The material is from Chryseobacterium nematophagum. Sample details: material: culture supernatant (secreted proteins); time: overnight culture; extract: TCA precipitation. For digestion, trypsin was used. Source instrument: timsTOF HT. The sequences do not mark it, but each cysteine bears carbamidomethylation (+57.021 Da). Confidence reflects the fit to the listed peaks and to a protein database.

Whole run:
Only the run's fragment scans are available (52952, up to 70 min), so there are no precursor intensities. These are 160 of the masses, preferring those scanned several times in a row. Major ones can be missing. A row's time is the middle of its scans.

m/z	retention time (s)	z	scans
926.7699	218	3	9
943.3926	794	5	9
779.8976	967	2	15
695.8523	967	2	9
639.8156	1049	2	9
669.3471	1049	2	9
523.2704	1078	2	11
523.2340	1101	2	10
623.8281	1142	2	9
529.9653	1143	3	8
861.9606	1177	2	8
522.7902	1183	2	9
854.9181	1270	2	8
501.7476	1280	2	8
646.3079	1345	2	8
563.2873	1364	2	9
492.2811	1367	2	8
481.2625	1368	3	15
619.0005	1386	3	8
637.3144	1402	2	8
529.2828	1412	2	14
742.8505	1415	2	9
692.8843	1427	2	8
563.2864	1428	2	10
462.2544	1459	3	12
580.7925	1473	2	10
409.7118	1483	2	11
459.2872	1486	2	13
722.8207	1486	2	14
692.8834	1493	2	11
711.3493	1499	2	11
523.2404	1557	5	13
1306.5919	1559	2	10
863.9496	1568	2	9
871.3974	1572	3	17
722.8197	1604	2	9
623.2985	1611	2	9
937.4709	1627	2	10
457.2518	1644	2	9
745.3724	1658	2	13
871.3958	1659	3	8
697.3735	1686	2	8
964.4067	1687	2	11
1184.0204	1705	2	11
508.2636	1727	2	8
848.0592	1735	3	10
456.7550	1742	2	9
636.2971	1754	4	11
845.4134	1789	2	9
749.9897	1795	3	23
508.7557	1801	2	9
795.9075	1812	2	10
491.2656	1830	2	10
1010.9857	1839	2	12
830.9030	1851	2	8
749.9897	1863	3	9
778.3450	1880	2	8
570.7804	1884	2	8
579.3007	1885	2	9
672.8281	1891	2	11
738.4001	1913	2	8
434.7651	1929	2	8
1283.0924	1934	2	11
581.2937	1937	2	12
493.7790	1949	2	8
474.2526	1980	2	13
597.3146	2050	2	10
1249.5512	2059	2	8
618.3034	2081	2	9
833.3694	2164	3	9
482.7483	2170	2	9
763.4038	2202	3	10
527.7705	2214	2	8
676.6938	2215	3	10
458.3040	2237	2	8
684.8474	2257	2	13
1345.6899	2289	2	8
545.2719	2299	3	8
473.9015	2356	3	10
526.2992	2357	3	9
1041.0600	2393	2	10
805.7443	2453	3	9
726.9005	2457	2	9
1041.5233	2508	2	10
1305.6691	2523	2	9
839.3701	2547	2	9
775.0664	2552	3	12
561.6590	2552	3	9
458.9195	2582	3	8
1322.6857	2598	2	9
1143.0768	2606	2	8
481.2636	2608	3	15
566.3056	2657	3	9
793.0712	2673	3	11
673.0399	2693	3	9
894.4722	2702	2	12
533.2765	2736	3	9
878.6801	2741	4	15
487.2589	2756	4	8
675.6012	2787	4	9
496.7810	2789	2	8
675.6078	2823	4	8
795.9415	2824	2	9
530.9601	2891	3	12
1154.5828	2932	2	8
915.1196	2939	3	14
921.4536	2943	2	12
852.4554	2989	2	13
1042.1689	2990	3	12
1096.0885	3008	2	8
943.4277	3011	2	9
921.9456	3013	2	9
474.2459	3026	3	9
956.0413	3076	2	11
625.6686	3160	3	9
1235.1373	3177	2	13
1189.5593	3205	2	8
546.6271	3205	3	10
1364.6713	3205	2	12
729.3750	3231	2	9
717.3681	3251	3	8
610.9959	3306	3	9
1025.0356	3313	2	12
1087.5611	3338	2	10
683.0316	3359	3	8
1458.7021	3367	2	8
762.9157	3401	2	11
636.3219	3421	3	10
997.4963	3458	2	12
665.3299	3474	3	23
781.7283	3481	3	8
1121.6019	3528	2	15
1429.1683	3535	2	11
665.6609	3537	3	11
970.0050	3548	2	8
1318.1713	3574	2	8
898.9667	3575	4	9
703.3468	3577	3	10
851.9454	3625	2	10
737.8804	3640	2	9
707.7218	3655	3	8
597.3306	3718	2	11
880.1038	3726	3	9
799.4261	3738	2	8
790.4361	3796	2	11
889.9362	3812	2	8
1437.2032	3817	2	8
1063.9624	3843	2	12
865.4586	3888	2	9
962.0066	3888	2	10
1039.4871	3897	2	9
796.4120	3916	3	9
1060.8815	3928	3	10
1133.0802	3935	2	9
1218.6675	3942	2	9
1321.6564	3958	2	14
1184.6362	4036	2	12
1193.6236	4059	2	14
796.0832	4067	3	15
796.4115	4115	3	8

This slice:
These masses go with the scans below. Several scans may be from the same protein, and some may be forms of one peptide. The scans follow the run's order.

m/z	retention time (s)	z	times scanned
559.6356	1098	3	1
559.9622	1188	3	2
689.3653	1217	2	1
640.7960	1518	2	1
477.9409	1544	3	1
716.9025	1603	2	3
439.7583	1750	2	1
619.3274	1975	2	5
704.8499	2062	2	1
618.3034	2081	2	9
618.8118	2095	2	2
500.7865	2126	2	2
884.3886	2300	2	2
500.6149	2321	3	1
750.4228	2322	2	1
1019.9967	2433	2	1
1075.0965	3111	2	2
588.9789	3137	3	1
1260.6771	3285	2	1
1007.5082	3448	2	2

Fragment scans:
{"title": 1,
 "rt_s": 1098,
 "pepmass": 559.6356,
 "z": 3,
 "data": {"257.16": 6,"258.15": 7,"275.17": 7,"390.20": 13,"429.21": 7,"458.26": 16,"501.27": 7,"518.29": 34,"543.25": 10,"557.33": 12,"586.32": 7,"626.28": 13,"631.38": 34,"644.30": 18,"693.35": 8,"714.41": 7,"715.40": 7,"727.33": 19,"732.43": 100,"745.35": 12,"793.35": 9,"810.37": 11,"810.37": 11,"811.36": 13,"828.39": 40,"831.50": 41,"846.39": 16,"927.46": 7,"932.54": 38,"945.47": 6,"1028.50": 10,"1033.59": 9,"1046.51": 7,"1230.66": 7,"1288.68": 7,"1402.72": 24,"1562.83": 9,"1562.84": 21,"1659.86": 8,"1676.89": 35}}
Putative peptide: NGKENTTTVTLKDQK
P(correct): 99%
Could also be: -
From: PDZ domain-containing protein (D1632_03765, A0A3M7LEG4)
Fragment annotation: 257.16: y2-H2O; 258.15: y2-NH3; 275.17: y2; 390.20: y3; 429.21: b4; 458.26: y8-NH3^2; 501.27: y4-NH3; 518.29: y4; 543.25: b5; 626.28: b6-H2O; 631.38: y5; 644.30: b6; 693.35: b13-NH3^2; 714.41: y6-H2O; 715.40: y6-NH3; 727.33: b7-H2O; 732.43: y6; 745.35: b7; 828.39: b8-H2O; 831.50: y7; 846.39: b8; 927.46: b9-H2O; 932.54: y8; 945.47: b9; 1028.50: b10-H2O; 1033.59: y9; 1046.51: b10; 1402.72: b13; 1562.84: y14; 1676.89: p

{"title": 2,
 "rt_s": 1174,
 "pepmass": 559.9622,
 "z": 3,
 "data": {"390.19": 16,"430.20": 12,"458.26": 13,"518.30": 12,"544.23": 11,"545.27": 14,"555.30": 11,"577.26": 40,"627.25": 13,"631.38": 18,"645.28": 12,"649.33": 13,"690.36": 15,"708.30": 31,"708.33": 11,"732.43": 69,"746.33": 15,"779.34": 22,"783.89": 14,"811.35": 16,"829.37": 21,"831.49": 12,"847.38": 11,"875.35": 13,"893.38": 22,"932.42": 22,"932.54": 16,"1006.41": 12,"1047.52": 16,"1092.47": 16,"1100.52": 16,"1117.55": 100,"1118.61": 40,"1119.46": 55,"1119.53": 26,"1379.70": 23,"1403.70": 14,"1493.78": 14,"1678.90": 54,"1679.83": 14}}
Relative to scan 1, this peptide measures about 0.98 Da heavier. The peaks in common include that scan's y3, y4, y5, y6, y7 and y8. Shifted by that mass: scan 1's b4 to 430.20, b5 to 544.23, b6 to 645.28, b7 to 746.33, b8 to 847.38.
Putative peptide: N(deam)GKENTTTVTLKDQK
P(correct): 95%
Could also be: -
From: PDZ domain-containing protein (D1632_03765, A0A3M7LEG4)
Fragment annotation: 390.19: y3; 430.20: b4; 458.26: y8-NH3^2; 518.30: y4; 544.23: b5; 631.38: y5; 645.28: b6; 732.43: y6; 746.33: b7; 829.37: b8-H2O; 831.49: y7; 847.38: b8; 932.54: y8; 1403.70: b13

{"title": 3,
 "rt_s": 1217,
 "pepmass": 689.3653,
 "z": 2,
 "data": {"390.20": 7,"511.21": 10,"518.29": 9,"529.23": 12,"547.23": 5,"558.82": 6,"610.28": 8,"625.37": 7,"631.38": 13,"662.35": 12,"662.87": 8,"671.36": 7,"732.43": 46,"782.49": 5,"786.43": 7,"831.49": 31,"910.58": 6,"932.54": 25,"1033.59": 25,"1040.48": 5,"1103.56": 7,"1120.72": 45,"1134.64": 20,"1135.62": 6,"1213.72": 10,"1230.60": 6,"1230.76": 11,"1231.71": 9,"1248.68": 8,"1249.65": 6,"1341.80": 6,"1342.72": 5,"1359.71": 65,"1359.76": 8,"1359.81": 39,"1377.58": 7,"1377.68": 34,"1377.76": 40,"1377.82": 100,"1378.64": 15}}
Against scan 1, the neutral mass is about 299.17 Da lighter. The peaks in common include scan 1's y3, y4, y5, y6, y7, y8 and y9. Moved by the same mass: that scan's b8 to 547.23 (b5 here), b13 to 1103.56 (b10 here).
Putative peptide: ENTTTVTLKDQK
P(correct): 99%
Could also be: -
From: PDZ domain-containing protein (D1632_03765, A0A3M7LEG4)
Fragment annotation: 390.20: y3; 518.29: y4; 529.23: b5-H2O; 547.23: b5; 558.82: y10-H2O^2; 631.38: y5; 732.43: y6; 831.49: y7; 932.54: y8; 1033.59: y9; 1103.56: b10; 1134.64: y10; 1248.68: y11

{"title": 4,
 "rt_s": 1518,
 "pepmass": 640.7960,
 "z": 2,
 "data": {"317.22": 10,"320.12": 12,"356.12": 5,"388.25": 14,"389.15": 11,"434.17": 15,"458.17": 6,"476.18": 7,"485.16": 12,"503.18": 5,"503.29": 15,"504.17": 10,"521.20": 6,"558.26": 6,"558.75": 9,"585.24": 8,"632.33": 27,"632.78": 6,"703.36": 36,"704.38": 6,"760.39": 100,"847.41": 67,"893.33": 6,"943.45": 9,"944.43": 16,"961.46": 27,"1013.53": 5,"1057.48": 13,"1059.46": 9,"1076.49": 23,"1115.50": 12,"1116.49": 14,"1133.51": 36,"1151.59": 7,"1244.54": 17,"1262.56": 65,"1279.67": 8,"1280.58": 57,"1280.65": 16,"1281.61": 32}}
Putative peptide: FGDNSGAEDAGLK
P(correct): 99%
Could also be: -
From: PDZ domain-containing protein (D1632_03765, A0A3M7LEG4)
Fragment annotation: 317.22: y3; 320.12: b3; 388.25: y4; 434.17: b4; 503.18: b5-H2O; 503.29: y5; 504.17: b5-NH3; 521.20: b5; 558.26: y12-H2O^2; 558.75: y12-NH3^2; 632.33: y6; 703.36: y7; 760.39: y8; 847.41: y9; 893.33: b9; 943.45: y10-H2O; 944.43: y10-NH3; 961.46: y10; 1059.46: y11-NH3; 1076.49: y11; 1115.50: y12-H2O; 1116.49: y12-NH3; 1133.51: y12; 1280.58: p

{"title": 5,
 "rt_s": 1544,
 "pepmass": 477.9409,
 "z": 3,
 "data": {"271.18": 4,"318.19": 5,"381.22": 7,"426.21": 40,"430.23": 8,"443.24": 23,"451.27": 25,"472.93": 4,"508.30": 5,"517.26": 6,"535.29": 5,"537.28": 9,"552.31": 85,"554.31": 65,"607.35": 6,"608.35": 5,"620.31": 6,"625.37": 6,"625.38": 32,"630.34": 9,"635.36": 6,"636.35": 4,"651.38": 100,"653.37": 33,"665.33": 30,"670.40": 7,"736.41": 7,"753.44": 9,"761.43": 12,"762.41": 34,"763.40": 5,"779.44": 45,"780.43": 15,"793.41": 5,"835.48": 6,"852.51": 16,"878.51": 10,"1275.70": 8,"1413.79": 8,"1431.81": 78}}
Putative peptide: RPGDKVQVTYLR
P(correct): 99%
Could also be: -
From: PDZ domain-containing protein (D1632_03765, A0A3M7LEG4)
Fragment annotation: 271.18: y2-NH3; 318.19: b6-H2O^2; 381.22: y6-H2O^2; 426.21: b4; 451.27: y3; 535.29: y4-NH3; 537.28: b5-NH3; 552.31: y4; 554.31: b5; 625.38: a6; 635.36: b6-H2O; 636.35: b6-NH3; 651.38: y5; 653.37: b6; 761.43: y6-H2O; 762.41: y6-NH3; 779.44: y6; 878.51: y7; 1275.70: y11; 1431.81: p
Looks chimeric with: YYLSPGEK, charge 2, m/z 478.74; its peaks: 430.23: y4; 517.26: y5; 630.34: y6; 793.41: y7

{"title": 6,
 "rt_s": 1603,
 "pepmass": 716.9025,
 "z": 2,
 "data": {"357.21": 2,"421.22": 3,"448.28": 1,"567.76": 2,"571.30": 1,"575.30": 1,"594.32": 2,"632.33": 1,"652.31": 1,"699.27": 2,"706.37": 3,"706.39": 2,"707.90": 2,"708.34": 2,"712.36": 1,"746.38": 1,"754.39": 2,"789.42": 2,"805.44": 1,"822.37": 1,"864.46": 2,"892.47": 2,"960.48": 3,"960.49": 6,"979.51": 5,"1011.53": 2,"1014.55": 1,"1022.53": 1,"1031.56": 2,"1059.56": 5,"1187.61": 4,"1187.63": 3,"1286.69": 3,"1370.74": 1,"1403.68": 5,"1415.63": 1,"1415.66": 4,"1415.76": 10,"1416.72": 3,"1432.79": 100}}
Putative peptide: ILDRYQGNVQVK
P(correct): 90%
Could also be: -
From: PDZ domain-containing protein (D1632_03765, A0A3M7LEG4)
Fragment annotation: 357.21: y3-NH3; 594.32: b10^2; 707.90: p-H2O^2; 789.42: b6; 960.49: b8; 1059.56: b9; 1187.61: b10; 1286.69: b11; 1432.79: p

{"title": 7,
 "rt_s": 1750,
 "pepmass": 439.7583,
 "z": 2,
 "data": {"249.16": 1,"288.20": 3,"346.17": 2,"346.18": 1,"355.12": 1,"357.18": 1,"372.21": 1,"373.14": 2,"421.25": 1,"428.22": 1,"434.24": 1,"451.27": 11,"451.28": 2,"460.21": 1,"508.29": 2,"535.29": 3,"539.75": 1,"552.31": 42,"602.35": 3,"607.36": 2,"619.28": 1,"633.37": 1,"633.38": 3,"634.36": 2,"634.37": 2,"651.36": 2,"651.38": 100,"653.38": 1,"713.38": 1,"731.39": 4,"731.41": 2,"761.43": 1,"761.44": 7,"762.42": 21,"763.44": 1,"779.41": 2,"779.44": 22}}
Compared with scan 5, this peptide measures about 553.30 Da lighter. The peaks in common include scan 5's y3, y4, y5 and y6.
Putative peptide: VQVTYLR
P(correct): 99%
Could also be: -
From: PDZ domain-containing protein (D1632_03765, A0A3M7LEG4)
Fragment annotation: 288.20: y2; 434.24: y3-NH3; 451.27: y3; 535.29: y4-NH3; 552.31: y4; 633.37: y5-H2O; 634.36: y5-NH3; 651.38: y5; 761.43: y6-H2O; 762.42: y6-NH3; 779.44: y6

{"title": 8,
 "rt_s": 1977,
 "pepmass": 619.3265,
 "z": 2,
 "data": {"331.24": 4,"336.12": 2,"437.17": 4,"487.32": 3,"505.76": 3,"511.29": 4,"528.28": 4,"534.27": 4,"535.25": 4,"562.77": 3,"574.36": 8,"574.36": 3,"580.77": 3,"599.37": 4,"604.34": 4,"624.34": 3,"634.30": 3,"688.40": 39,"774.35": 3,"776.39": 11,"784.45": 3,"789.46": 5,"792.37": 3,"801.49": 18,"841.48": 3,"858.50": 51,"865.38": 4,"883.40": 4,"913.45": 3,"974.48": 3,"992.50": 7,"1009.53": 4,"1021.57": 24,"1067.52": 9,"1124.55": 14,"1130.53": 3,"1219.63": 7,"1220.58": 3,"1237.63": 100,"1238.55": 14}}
Putative peptide: TDYGLNSGVIAK
P(correct): 99%
Could also be: -
From: PDZ domain-containing protein (D1632_03765, A0A3M7LEG4)
Fragment annotation: 331.24: y3; 336.12: internal-DYG; 437.17: b4; 487.32: y5; 511.29: y10^2; 574.36: y6; 688.40: y7; 784.45: y8-NH3; 801.49: y8; 841.48: y9-NH3; 858.50: y9; 1021.57: y10

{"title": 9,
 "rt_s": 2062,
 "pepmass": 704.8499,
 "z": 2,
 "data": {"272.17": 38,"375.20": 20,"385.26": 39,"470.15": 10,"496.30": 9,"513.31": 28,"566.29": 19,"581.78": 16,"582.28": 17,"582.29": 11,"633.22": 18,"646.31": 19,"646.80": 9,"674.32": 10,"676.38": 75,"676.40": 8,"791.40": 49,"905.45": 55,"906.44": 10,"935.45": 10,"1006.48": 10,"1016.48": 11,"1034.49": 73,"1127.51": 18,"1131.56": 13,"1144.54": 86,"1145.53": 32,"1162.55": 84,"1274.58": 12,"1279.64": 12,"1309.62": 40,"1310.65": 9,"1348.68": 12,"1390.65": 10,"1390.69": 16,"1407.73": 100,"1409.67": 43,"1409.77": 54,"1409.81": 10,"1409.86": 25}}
Putative peptide: VFQENDYQLPR
P(correct): 99%
Could also be: -
From: NlpC/P60 family protein (D1631_10680, A0A3M7TFK3)
Fragment annotation: 272.17: y2; 375.20: b3; 385.26: y3; 513.31: y4; 581.78: y9^2; 582.28: y9^2 13C; 646.31: y10-H2O^2; 646.80: y10-NH3^2; 676.38: y5; 791.40: y6; 905.45: y7; 1016.48: y8-H2O; 1034.49: y8; 1144.54: y9-H2O; 1145.53: y9-NH3; 1162.55: y9; 1309.62: y10

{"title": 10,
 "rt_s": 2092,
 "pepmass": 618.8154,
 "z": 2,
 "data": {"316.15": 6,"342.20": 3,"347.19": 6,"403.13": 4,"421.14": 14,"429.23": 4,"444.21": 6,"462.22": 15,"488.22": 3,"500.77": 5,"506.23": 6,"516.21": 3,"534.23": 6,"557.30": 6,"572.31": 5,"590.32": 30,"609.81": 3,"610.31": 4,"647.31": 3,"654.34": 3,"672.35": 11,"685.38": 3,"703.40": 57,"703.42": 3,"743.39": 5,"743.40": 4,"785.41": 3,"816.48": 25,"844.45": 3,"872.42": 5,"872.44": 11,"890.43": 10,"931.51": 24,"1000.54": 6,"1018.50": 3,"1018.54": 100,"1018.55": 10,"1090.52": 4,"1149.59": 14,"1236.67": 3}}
Putative peptide: SMSDILKDAEK
P(correct): 99%
Could also be: -
From: NlpC/P60 family protein (D1631_10680, A0A3M7TFK3)
Fragment annotation: 316.15: internal-SDI; 342.20: internal-DIL; 347.19: y3; 403.13: b4-H2O; 421.14: b4; 444.21: y4-H2O; 462.22: y4; 500.77: y9-H2O^2; 506.23: a5; 516.21: b5-H2O; 534.23: b5; 572.31: y5-H2O; 590.32: y5; 609.81: p-H2O^2; 610.31: p-H2O^2 13C; 647.31: b6; 685.38: y6-H2O; 703.40: y6; 816.48: y7; 872.42: b8-H2O; 890.43: b8; 931.51: y8; 1000.54: y9-H2O; 1018.54: y9; 1090.52: b10; 1149.59: y10

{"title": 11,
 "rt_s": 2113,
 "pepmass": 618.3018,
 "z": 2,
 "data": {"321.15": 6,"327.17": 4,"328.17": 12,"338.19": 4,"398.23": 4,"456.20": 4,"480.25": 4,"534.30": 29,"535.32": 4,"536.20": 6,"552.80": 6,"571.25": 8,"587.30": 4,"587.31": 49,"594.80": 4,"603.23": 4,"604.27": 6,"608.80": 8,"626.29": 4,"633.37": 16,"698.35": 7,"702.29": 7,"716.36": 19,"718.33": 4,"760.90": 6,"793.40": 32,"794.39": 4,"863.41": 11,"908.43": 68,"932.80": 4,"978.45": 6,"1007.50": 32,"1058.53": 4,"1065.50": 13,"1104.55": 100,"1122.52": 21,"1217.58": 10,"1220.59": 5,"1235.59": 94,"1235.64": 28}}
Putative peptide: IGSDFEPLSDR
P(correct): 99%
Could also be: -
From: PDZ domain-containing protein (D1632_03765, A0A3M7LEG4)
Fragment annotation: 587.31: y5; 698.35: y6-H2O; 716.36: y6; 863.41: y7; 978.45: y8; 1065.50: y9; 1122.52: y10; 1235.59: p

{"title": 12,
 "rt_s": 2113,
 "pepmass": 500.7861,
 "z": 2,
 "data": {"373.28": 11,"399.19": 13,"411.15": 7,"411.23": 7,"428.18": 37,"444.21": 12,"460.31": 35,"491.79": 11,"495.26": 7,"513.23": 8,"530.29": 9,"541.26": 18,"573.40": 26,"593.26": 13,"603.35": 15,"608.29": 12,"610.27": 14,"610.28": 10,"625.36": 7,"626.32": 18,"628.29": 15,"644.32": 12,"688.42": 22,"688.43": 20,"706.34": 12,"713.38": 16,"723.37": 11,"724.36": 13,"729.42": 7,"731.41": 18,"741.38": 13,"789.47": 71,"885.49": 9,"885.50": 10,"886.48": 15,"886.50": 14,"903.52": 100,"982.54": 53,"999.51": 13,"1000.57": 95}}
Putative peptide: PNTDISLLK
P(correct): 99%
Could also be: -
From: PDZ domain-containing protein (D1632_03765, A0A3M7LEG4)
Fragment annotation: 373.28: y3; 411.15: b4-NH3; 428.18: b4; 444.21: internal-NTDI; 460.31: y4; 541.26: b5; 573.40: y5; 610.28: b6-H2O; 628.29: b6; 688.43: y6; 713.38: a7; 723.37: b7-H2O; 741.38: b7; 789.47: y7; 885.50: y8-H2O; 903.52: y8; 1000.57: p

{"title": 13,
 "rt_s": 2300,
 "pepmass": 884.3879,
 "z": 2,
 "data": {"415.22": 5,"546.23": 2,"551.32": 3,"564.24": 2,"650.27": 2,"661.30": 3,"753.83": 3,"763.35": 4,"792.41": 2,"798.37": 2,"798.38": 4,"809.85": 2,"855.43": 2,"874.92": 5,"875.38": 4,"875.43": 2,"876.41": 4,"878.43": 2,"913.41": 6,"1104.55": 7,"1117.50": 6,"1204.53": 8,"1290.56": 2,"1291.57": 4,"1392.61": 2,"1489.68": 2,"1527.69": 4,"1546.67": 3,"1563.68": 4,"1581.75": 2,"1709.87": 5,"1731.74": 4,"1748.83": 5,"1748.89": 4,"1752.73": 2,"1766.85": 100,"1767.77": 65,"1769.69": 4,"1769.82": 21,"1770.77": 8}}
Putative peptide: FGGNTSSGFDCSGFTVK
P(correct): 99%
Could also be: -
From: NlpC/P60 family protein (D1631_10680, A0A3M7TFK3)
Fragment annotation: 546.23: b6-H2O; 551.32: y5; 564.24: b6; 753.83: y14^2; 798.38: y7; 875.38: p-H2O^2; 913.41: y8; 1117.50: y10; 1204.53: y11; 1291.57: y12; 1392.61: y13; 1563.68: y15; 1767.77: p

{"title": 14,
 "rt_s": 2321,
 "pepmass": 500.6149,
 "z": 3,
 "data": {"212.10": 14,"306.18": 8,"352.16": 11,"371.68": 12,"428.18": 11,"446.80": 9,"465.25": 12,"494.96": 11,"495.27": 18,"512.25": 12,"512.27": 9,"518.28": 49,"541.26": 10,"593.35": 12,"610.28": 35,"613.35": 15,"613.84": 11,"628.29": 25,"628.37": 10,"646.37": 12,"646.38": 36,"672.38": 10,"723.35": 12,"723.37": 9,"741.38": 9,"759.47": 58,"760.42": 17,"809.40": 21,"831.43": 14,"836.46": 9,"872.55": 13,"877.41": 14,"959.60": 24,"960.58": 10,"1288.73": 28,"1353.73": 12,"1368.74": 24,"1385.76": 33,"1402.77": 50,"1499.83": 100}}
Compared with scan 12, this peptide measures about 499.27 Da heavier. The peaks in common include scan 12's b4, b5, b6 and b7. Shifted by that mass: scan 12's y3 to 872.55 (y7 here), y7 to 1288.73 (y11 here), y8 to 1402.77 (y12 here).
Putative peptide: PNTDISLLKIEEK
P(correct): 99%
Could also be: -
From: PDZ domain-containing protein (D1632_03765, A0A3M7LEG4)
Fragment annotation: 212.10: b2; 428.18: b4; 518.28: y4; 541.26: b5; 610.28: b6-H2O; 628.29: b6; 628.37: y5-H2O; 646.38: y5; 723.37: b7-H2O; 741.38: b7; 759.47: y6; 836.46: b8-H2O; 872.55: y7; 1288.73: y11; 1353.73: b12; 1385.76: y12-NH3; 1402.77: y12; 1499.83: p

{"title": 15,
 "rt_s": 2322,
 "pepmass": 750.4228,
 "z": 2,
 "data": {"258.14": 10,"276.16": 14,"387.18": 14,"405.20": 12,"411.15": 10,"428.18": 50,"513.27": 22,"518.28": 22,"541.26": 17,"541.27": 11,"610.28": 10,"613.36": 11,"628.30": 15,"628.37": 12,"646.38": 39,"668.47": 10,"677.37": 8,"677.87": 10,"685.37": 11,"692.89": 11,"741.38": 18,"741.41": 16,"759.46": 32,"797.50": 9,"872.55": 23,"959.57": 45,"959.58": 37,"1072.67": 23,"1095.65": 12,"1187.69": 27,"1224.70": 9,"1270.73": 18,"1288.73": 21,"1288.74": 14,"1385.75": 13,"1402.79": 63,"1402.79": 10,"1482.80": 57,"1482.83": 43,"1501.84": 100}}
Same neutral mass as scan 14, in a different charge state and at about the same time. The peaks in common include scan 14's b6, b7, y4, y5, y6, y7, y11 and y12.
Putative peptide: PNTDISLLKIEEK
P(correct): 99%
Could also be: -
From: PDZ domain-containing protein (D1632_03765, A0A3M7LEG4)
Fragment annotation: 258.14: y2-H2O; 276.16: y2; 387.18: y3-H2O; 405.20: y3; 411.15: b4-NH3; 428.18: b4; 513.27: a5; 518.28: y4; 541.26: b5; 610.28: b6-H2O; 628.30: b6; 628.37: y5-H2O; 646.38: y5; 677.37: b12^2; 677.87: b12^2 13C; 692.89: y12-H2O^2; 741.38: b7; 741.41: p-H2O^2; 759.46: y6; 872.55: y7; 959.58: y8; 1072.67: y9; 1095.65: b10; 1187.69: y10; 1224.70: b11; 1270.73: y11-H2O; 1288.74: y11; 1385.75: y12-NH3; 1402.79: y12

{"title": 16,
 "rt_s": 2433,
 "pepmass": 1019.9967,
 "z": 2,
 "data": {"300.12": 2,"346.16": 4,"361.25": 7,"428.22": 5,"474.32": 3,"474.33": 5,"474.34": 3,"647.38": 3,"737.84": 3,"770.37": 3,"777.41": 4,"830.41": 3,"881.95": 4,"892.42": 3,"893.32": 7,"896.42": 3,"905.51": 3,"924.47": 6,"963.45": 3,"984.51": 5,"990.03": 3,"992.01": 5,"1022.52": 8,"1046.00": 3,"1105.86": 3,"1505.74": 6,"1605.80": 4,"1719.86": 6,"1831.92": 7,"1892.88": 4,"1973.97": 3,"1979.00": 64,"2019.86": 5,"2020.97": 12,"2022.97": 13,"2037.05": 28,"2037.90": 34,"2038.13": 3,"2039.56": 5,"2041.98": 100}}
Compared with scan 4, this peptide measures about 758.40 Da heavier. Shared peaks include scan 4's b9. Moved by the same mass: scan 4's y9 to 1605.80 (y16 here), y10 to 1719.86 (y17 here).
Putative peptide: FGDNSGAEDAGLKMGDIITK
P(correct): 90%
Could also be: -
From: PDZ domain-containing protein (D1632_03765, A0A3M7LEG4)
Fragment annotation: 361.25: y3; 474.33: y4; 777.41: y7; 893.32: b9; 896.42: b18^2; 905.51: y8; 1605.80: y16; 1719.86: y17; 1892.88: b19

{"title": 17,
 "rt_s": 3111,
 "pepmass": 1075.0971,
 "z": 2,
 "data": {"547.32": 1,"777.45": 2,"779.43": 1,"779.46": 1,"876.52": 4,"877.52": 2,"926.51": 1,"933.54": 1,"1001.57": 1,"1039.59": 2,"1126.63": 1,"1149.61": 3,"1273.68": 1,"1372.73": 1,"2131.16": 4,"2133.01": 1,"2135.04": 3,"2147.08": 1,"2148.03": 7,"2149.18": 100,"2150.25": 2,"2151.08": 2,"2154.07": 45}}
Putative peptide: KSYIATLVGTDPNTDISLLK
P(correct): 60%
Could also be: -
From: PDZ domain-containing protein (D1632_03765, A0A3M7LEG4), if the peptide is right
Fragment annotation: 777.45: b7; 876.52: b8; 933.54: b9; 1149.61: b11; 1273.68: y12; 1372.73: y13; 2149.18: p

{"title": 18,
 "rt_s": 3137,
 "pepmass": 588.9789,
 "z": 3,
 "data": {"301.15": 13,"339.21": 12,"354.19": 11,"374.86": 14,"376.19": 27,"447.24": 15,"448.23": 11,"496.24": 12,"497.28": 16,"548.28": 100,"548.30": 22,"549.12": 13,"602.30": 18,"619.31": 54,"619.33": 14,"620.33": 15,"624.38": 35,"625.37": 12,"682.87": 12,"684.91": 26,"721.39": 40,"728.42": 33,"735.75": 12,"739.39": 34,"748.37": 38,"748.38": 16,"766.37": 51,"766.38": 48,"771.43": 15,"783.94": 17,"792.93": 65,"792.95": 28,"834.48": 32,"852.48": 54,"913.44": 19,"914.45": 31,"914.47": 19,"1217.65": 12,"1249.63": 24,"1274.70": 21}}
Putative peptide: EVKPGDLLFFATAGGSR
P(correct): 90%
Could also be: -
From: NlpC/P60 family protein (D1631_10680, A0A3M7TFK3)
Fragment annotation: 301.15: y7-H2O^2; 339.21: b3-H2O; 376.19: y4; 447.24: y5; 448.23: y9-H2O^2; 548.28: y6; 602.30: y7-NH3; 619.31: y7; 721.39: b7-H2O; 739.39: b7; 748.37: y8-H2O; 766.38: y8; 834.48: b8-H2O; 852.48: b8; 913.44: y9; 1217.65: b11

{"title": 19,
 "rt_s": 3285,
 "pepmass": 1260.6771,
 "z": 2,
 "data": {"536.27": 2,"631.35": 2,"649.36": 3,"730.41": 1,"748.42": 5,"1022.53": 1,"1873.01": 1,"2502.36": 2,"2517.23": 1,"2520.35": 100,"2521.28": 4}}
Putative peptide: SYIATLVGTDPNTDISLLKIEEK
P(correct): 60%
Could also be: -
From: PDZ domain-containing protein (D1632_03765, A0A3M7LEG4), if the peptide is right
Fragment annotation: 536.27: b5; 631.35: b6-H2O; 649.36: b6; 730.41: b7-H2O; 748.42: b7; 2520.35: p

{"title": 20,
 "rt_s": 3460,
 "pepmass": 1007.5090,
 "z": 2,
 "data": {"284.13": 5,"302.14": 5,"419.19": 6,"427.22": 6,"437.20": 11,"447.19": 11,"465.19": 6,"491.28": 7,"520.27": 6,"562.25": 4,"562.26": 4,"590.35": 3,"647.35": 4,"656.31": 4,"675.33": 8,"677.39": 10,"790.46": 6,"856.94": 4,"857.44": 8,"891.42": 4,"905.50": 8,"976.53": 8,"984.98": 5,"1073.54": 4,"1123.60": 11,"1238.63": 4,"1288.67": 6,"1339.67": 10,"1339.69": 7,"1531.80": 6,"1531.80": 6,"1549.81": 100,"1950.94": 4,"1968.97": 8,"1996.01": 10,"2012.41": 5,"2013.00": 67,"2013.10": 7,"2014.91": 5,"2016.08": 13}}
Putative peptide: VDSYPITDFADLSVSIGSK
P(correct): 99%
Could also be: -
From: PDZ domain-containing protein (D1632_03765, A0A3M7LEG4)
Fragment annotation: 284.13: b3-H2O; 302.14: b3; 427.22: internal-PITD; 437.20: a4; 447.19: b4-H2O; 465.19: b4; 491.28: y5; 562.25: b5; 590.35: y6; 647.35: a6; 675.33: b6; 677.39: y7; 790.46: y8; 856.94: y16^2; 857.44: y16^2 13C; 891.42: b8; 905.50: y9; 976.53: y10; 1123.60: y11; 1238.63: y12; 1339.67: y13; 1531.80: y15-H2O; 1549.81: y15

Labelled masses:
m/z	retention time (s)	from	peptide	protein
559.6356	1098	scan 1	NGKENTTTVTLKDQK	PDZ domain-containing protein (A0A3M7LEG4)
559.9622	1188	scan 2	N(deam)GKENTTTVTLKDQK	PDZ domain-containing protein (A0A3M7LEG4)
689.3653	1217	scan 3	ENTTTVTLKDQK	PDZ domain-containing protein (A0A3M7LEG4)
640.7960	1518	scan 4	FGDNSGAEDAGLK	PDZ domain-containing protein (A0A3M7LEG4)
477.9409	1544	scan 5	RPGDKVQVTYLR	PDZ domain-containing protein (A0A3M7LEG4)
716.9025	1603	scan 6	ILDRYQGNVQVK	PDZ domain-containing protein (A0A3M7LEG4)
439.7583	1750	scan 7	VQVTYLR	PDZ domain-containing protein (A0A3M7LEG4)
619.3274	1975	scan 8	TDYGLNSGVIAK	PDZ domain-containing protein (A0A3M7LEG4)
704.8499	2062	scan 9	VFQENDYQLPR	NlpC/P60 family protein (A0A3M7TFK3)
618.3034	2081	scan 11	IGSDFEPLSDR	PDZ domain-containing protein (A0A3M7LEG4)
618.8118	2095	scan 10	SMSDILKDAEK	NlpC/P60 family protein (A0A3M7TFK3)
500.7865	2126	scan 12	PNTDISLLK	PDZ domain-containing protein (A0A3M7LEG4)
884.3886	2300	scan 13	FGGNTSSGFDCSGFTVK	NlpC/P60 family protein (A0A3M7TFK3)
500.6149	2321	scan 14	PNTDISLLKIEEK	PDZ domain-containing protein (A0A3M7LEG4)
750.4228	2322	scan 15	PNTDISLLKIEEK	PDZ domain-containing protein (A0A3M7LEG4)
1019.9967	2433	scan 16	FGDNSGAEDAGLKMGDIITK	PDZ domain-containing protein (A0A3M7LEG4)
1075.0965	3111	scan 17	KSYIATLVGTDPNTDISLLK (uncertain)	PDZ domain-containing protein (A0A3M7LEG4), if the peptide is right
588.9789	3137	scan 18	EVKPGDLLFFATAGGSR	NlpC/P60 family protein (A0A3M7TFK3)
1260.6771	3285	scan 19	SYIATLVGTDPNTDISLLKIEEK (uncertain)	PDZ domain-containing protein (A0A3M7LEG4), if the peptide is right
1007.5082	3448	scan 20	VDSYPITDFADLSVSIGSK	PDZ domain-containing protein (A0A3M7LEG4)

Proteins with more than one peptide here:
- Scans 1, 2, 3, 4, 5, 6, 7, 8, 11, 12, 14, 15, 16 and 20: 12 peptides of PDZ domain-containing protein (D1632_03765, A0A3M7LEG4). These scans cover residues 166-178, 340-405, 422-432, 435-446 and 482-493 of its 509 residues. Scans 17 and 19 may belong here too.
- Scans 9, 10, 13 and 18: 4 peptides of NlpC/P60 family protein (D1631_10680, A0A3M7TFK3). These scans cover residues 65-75, 83-110 and 126-142 of its 190 residues.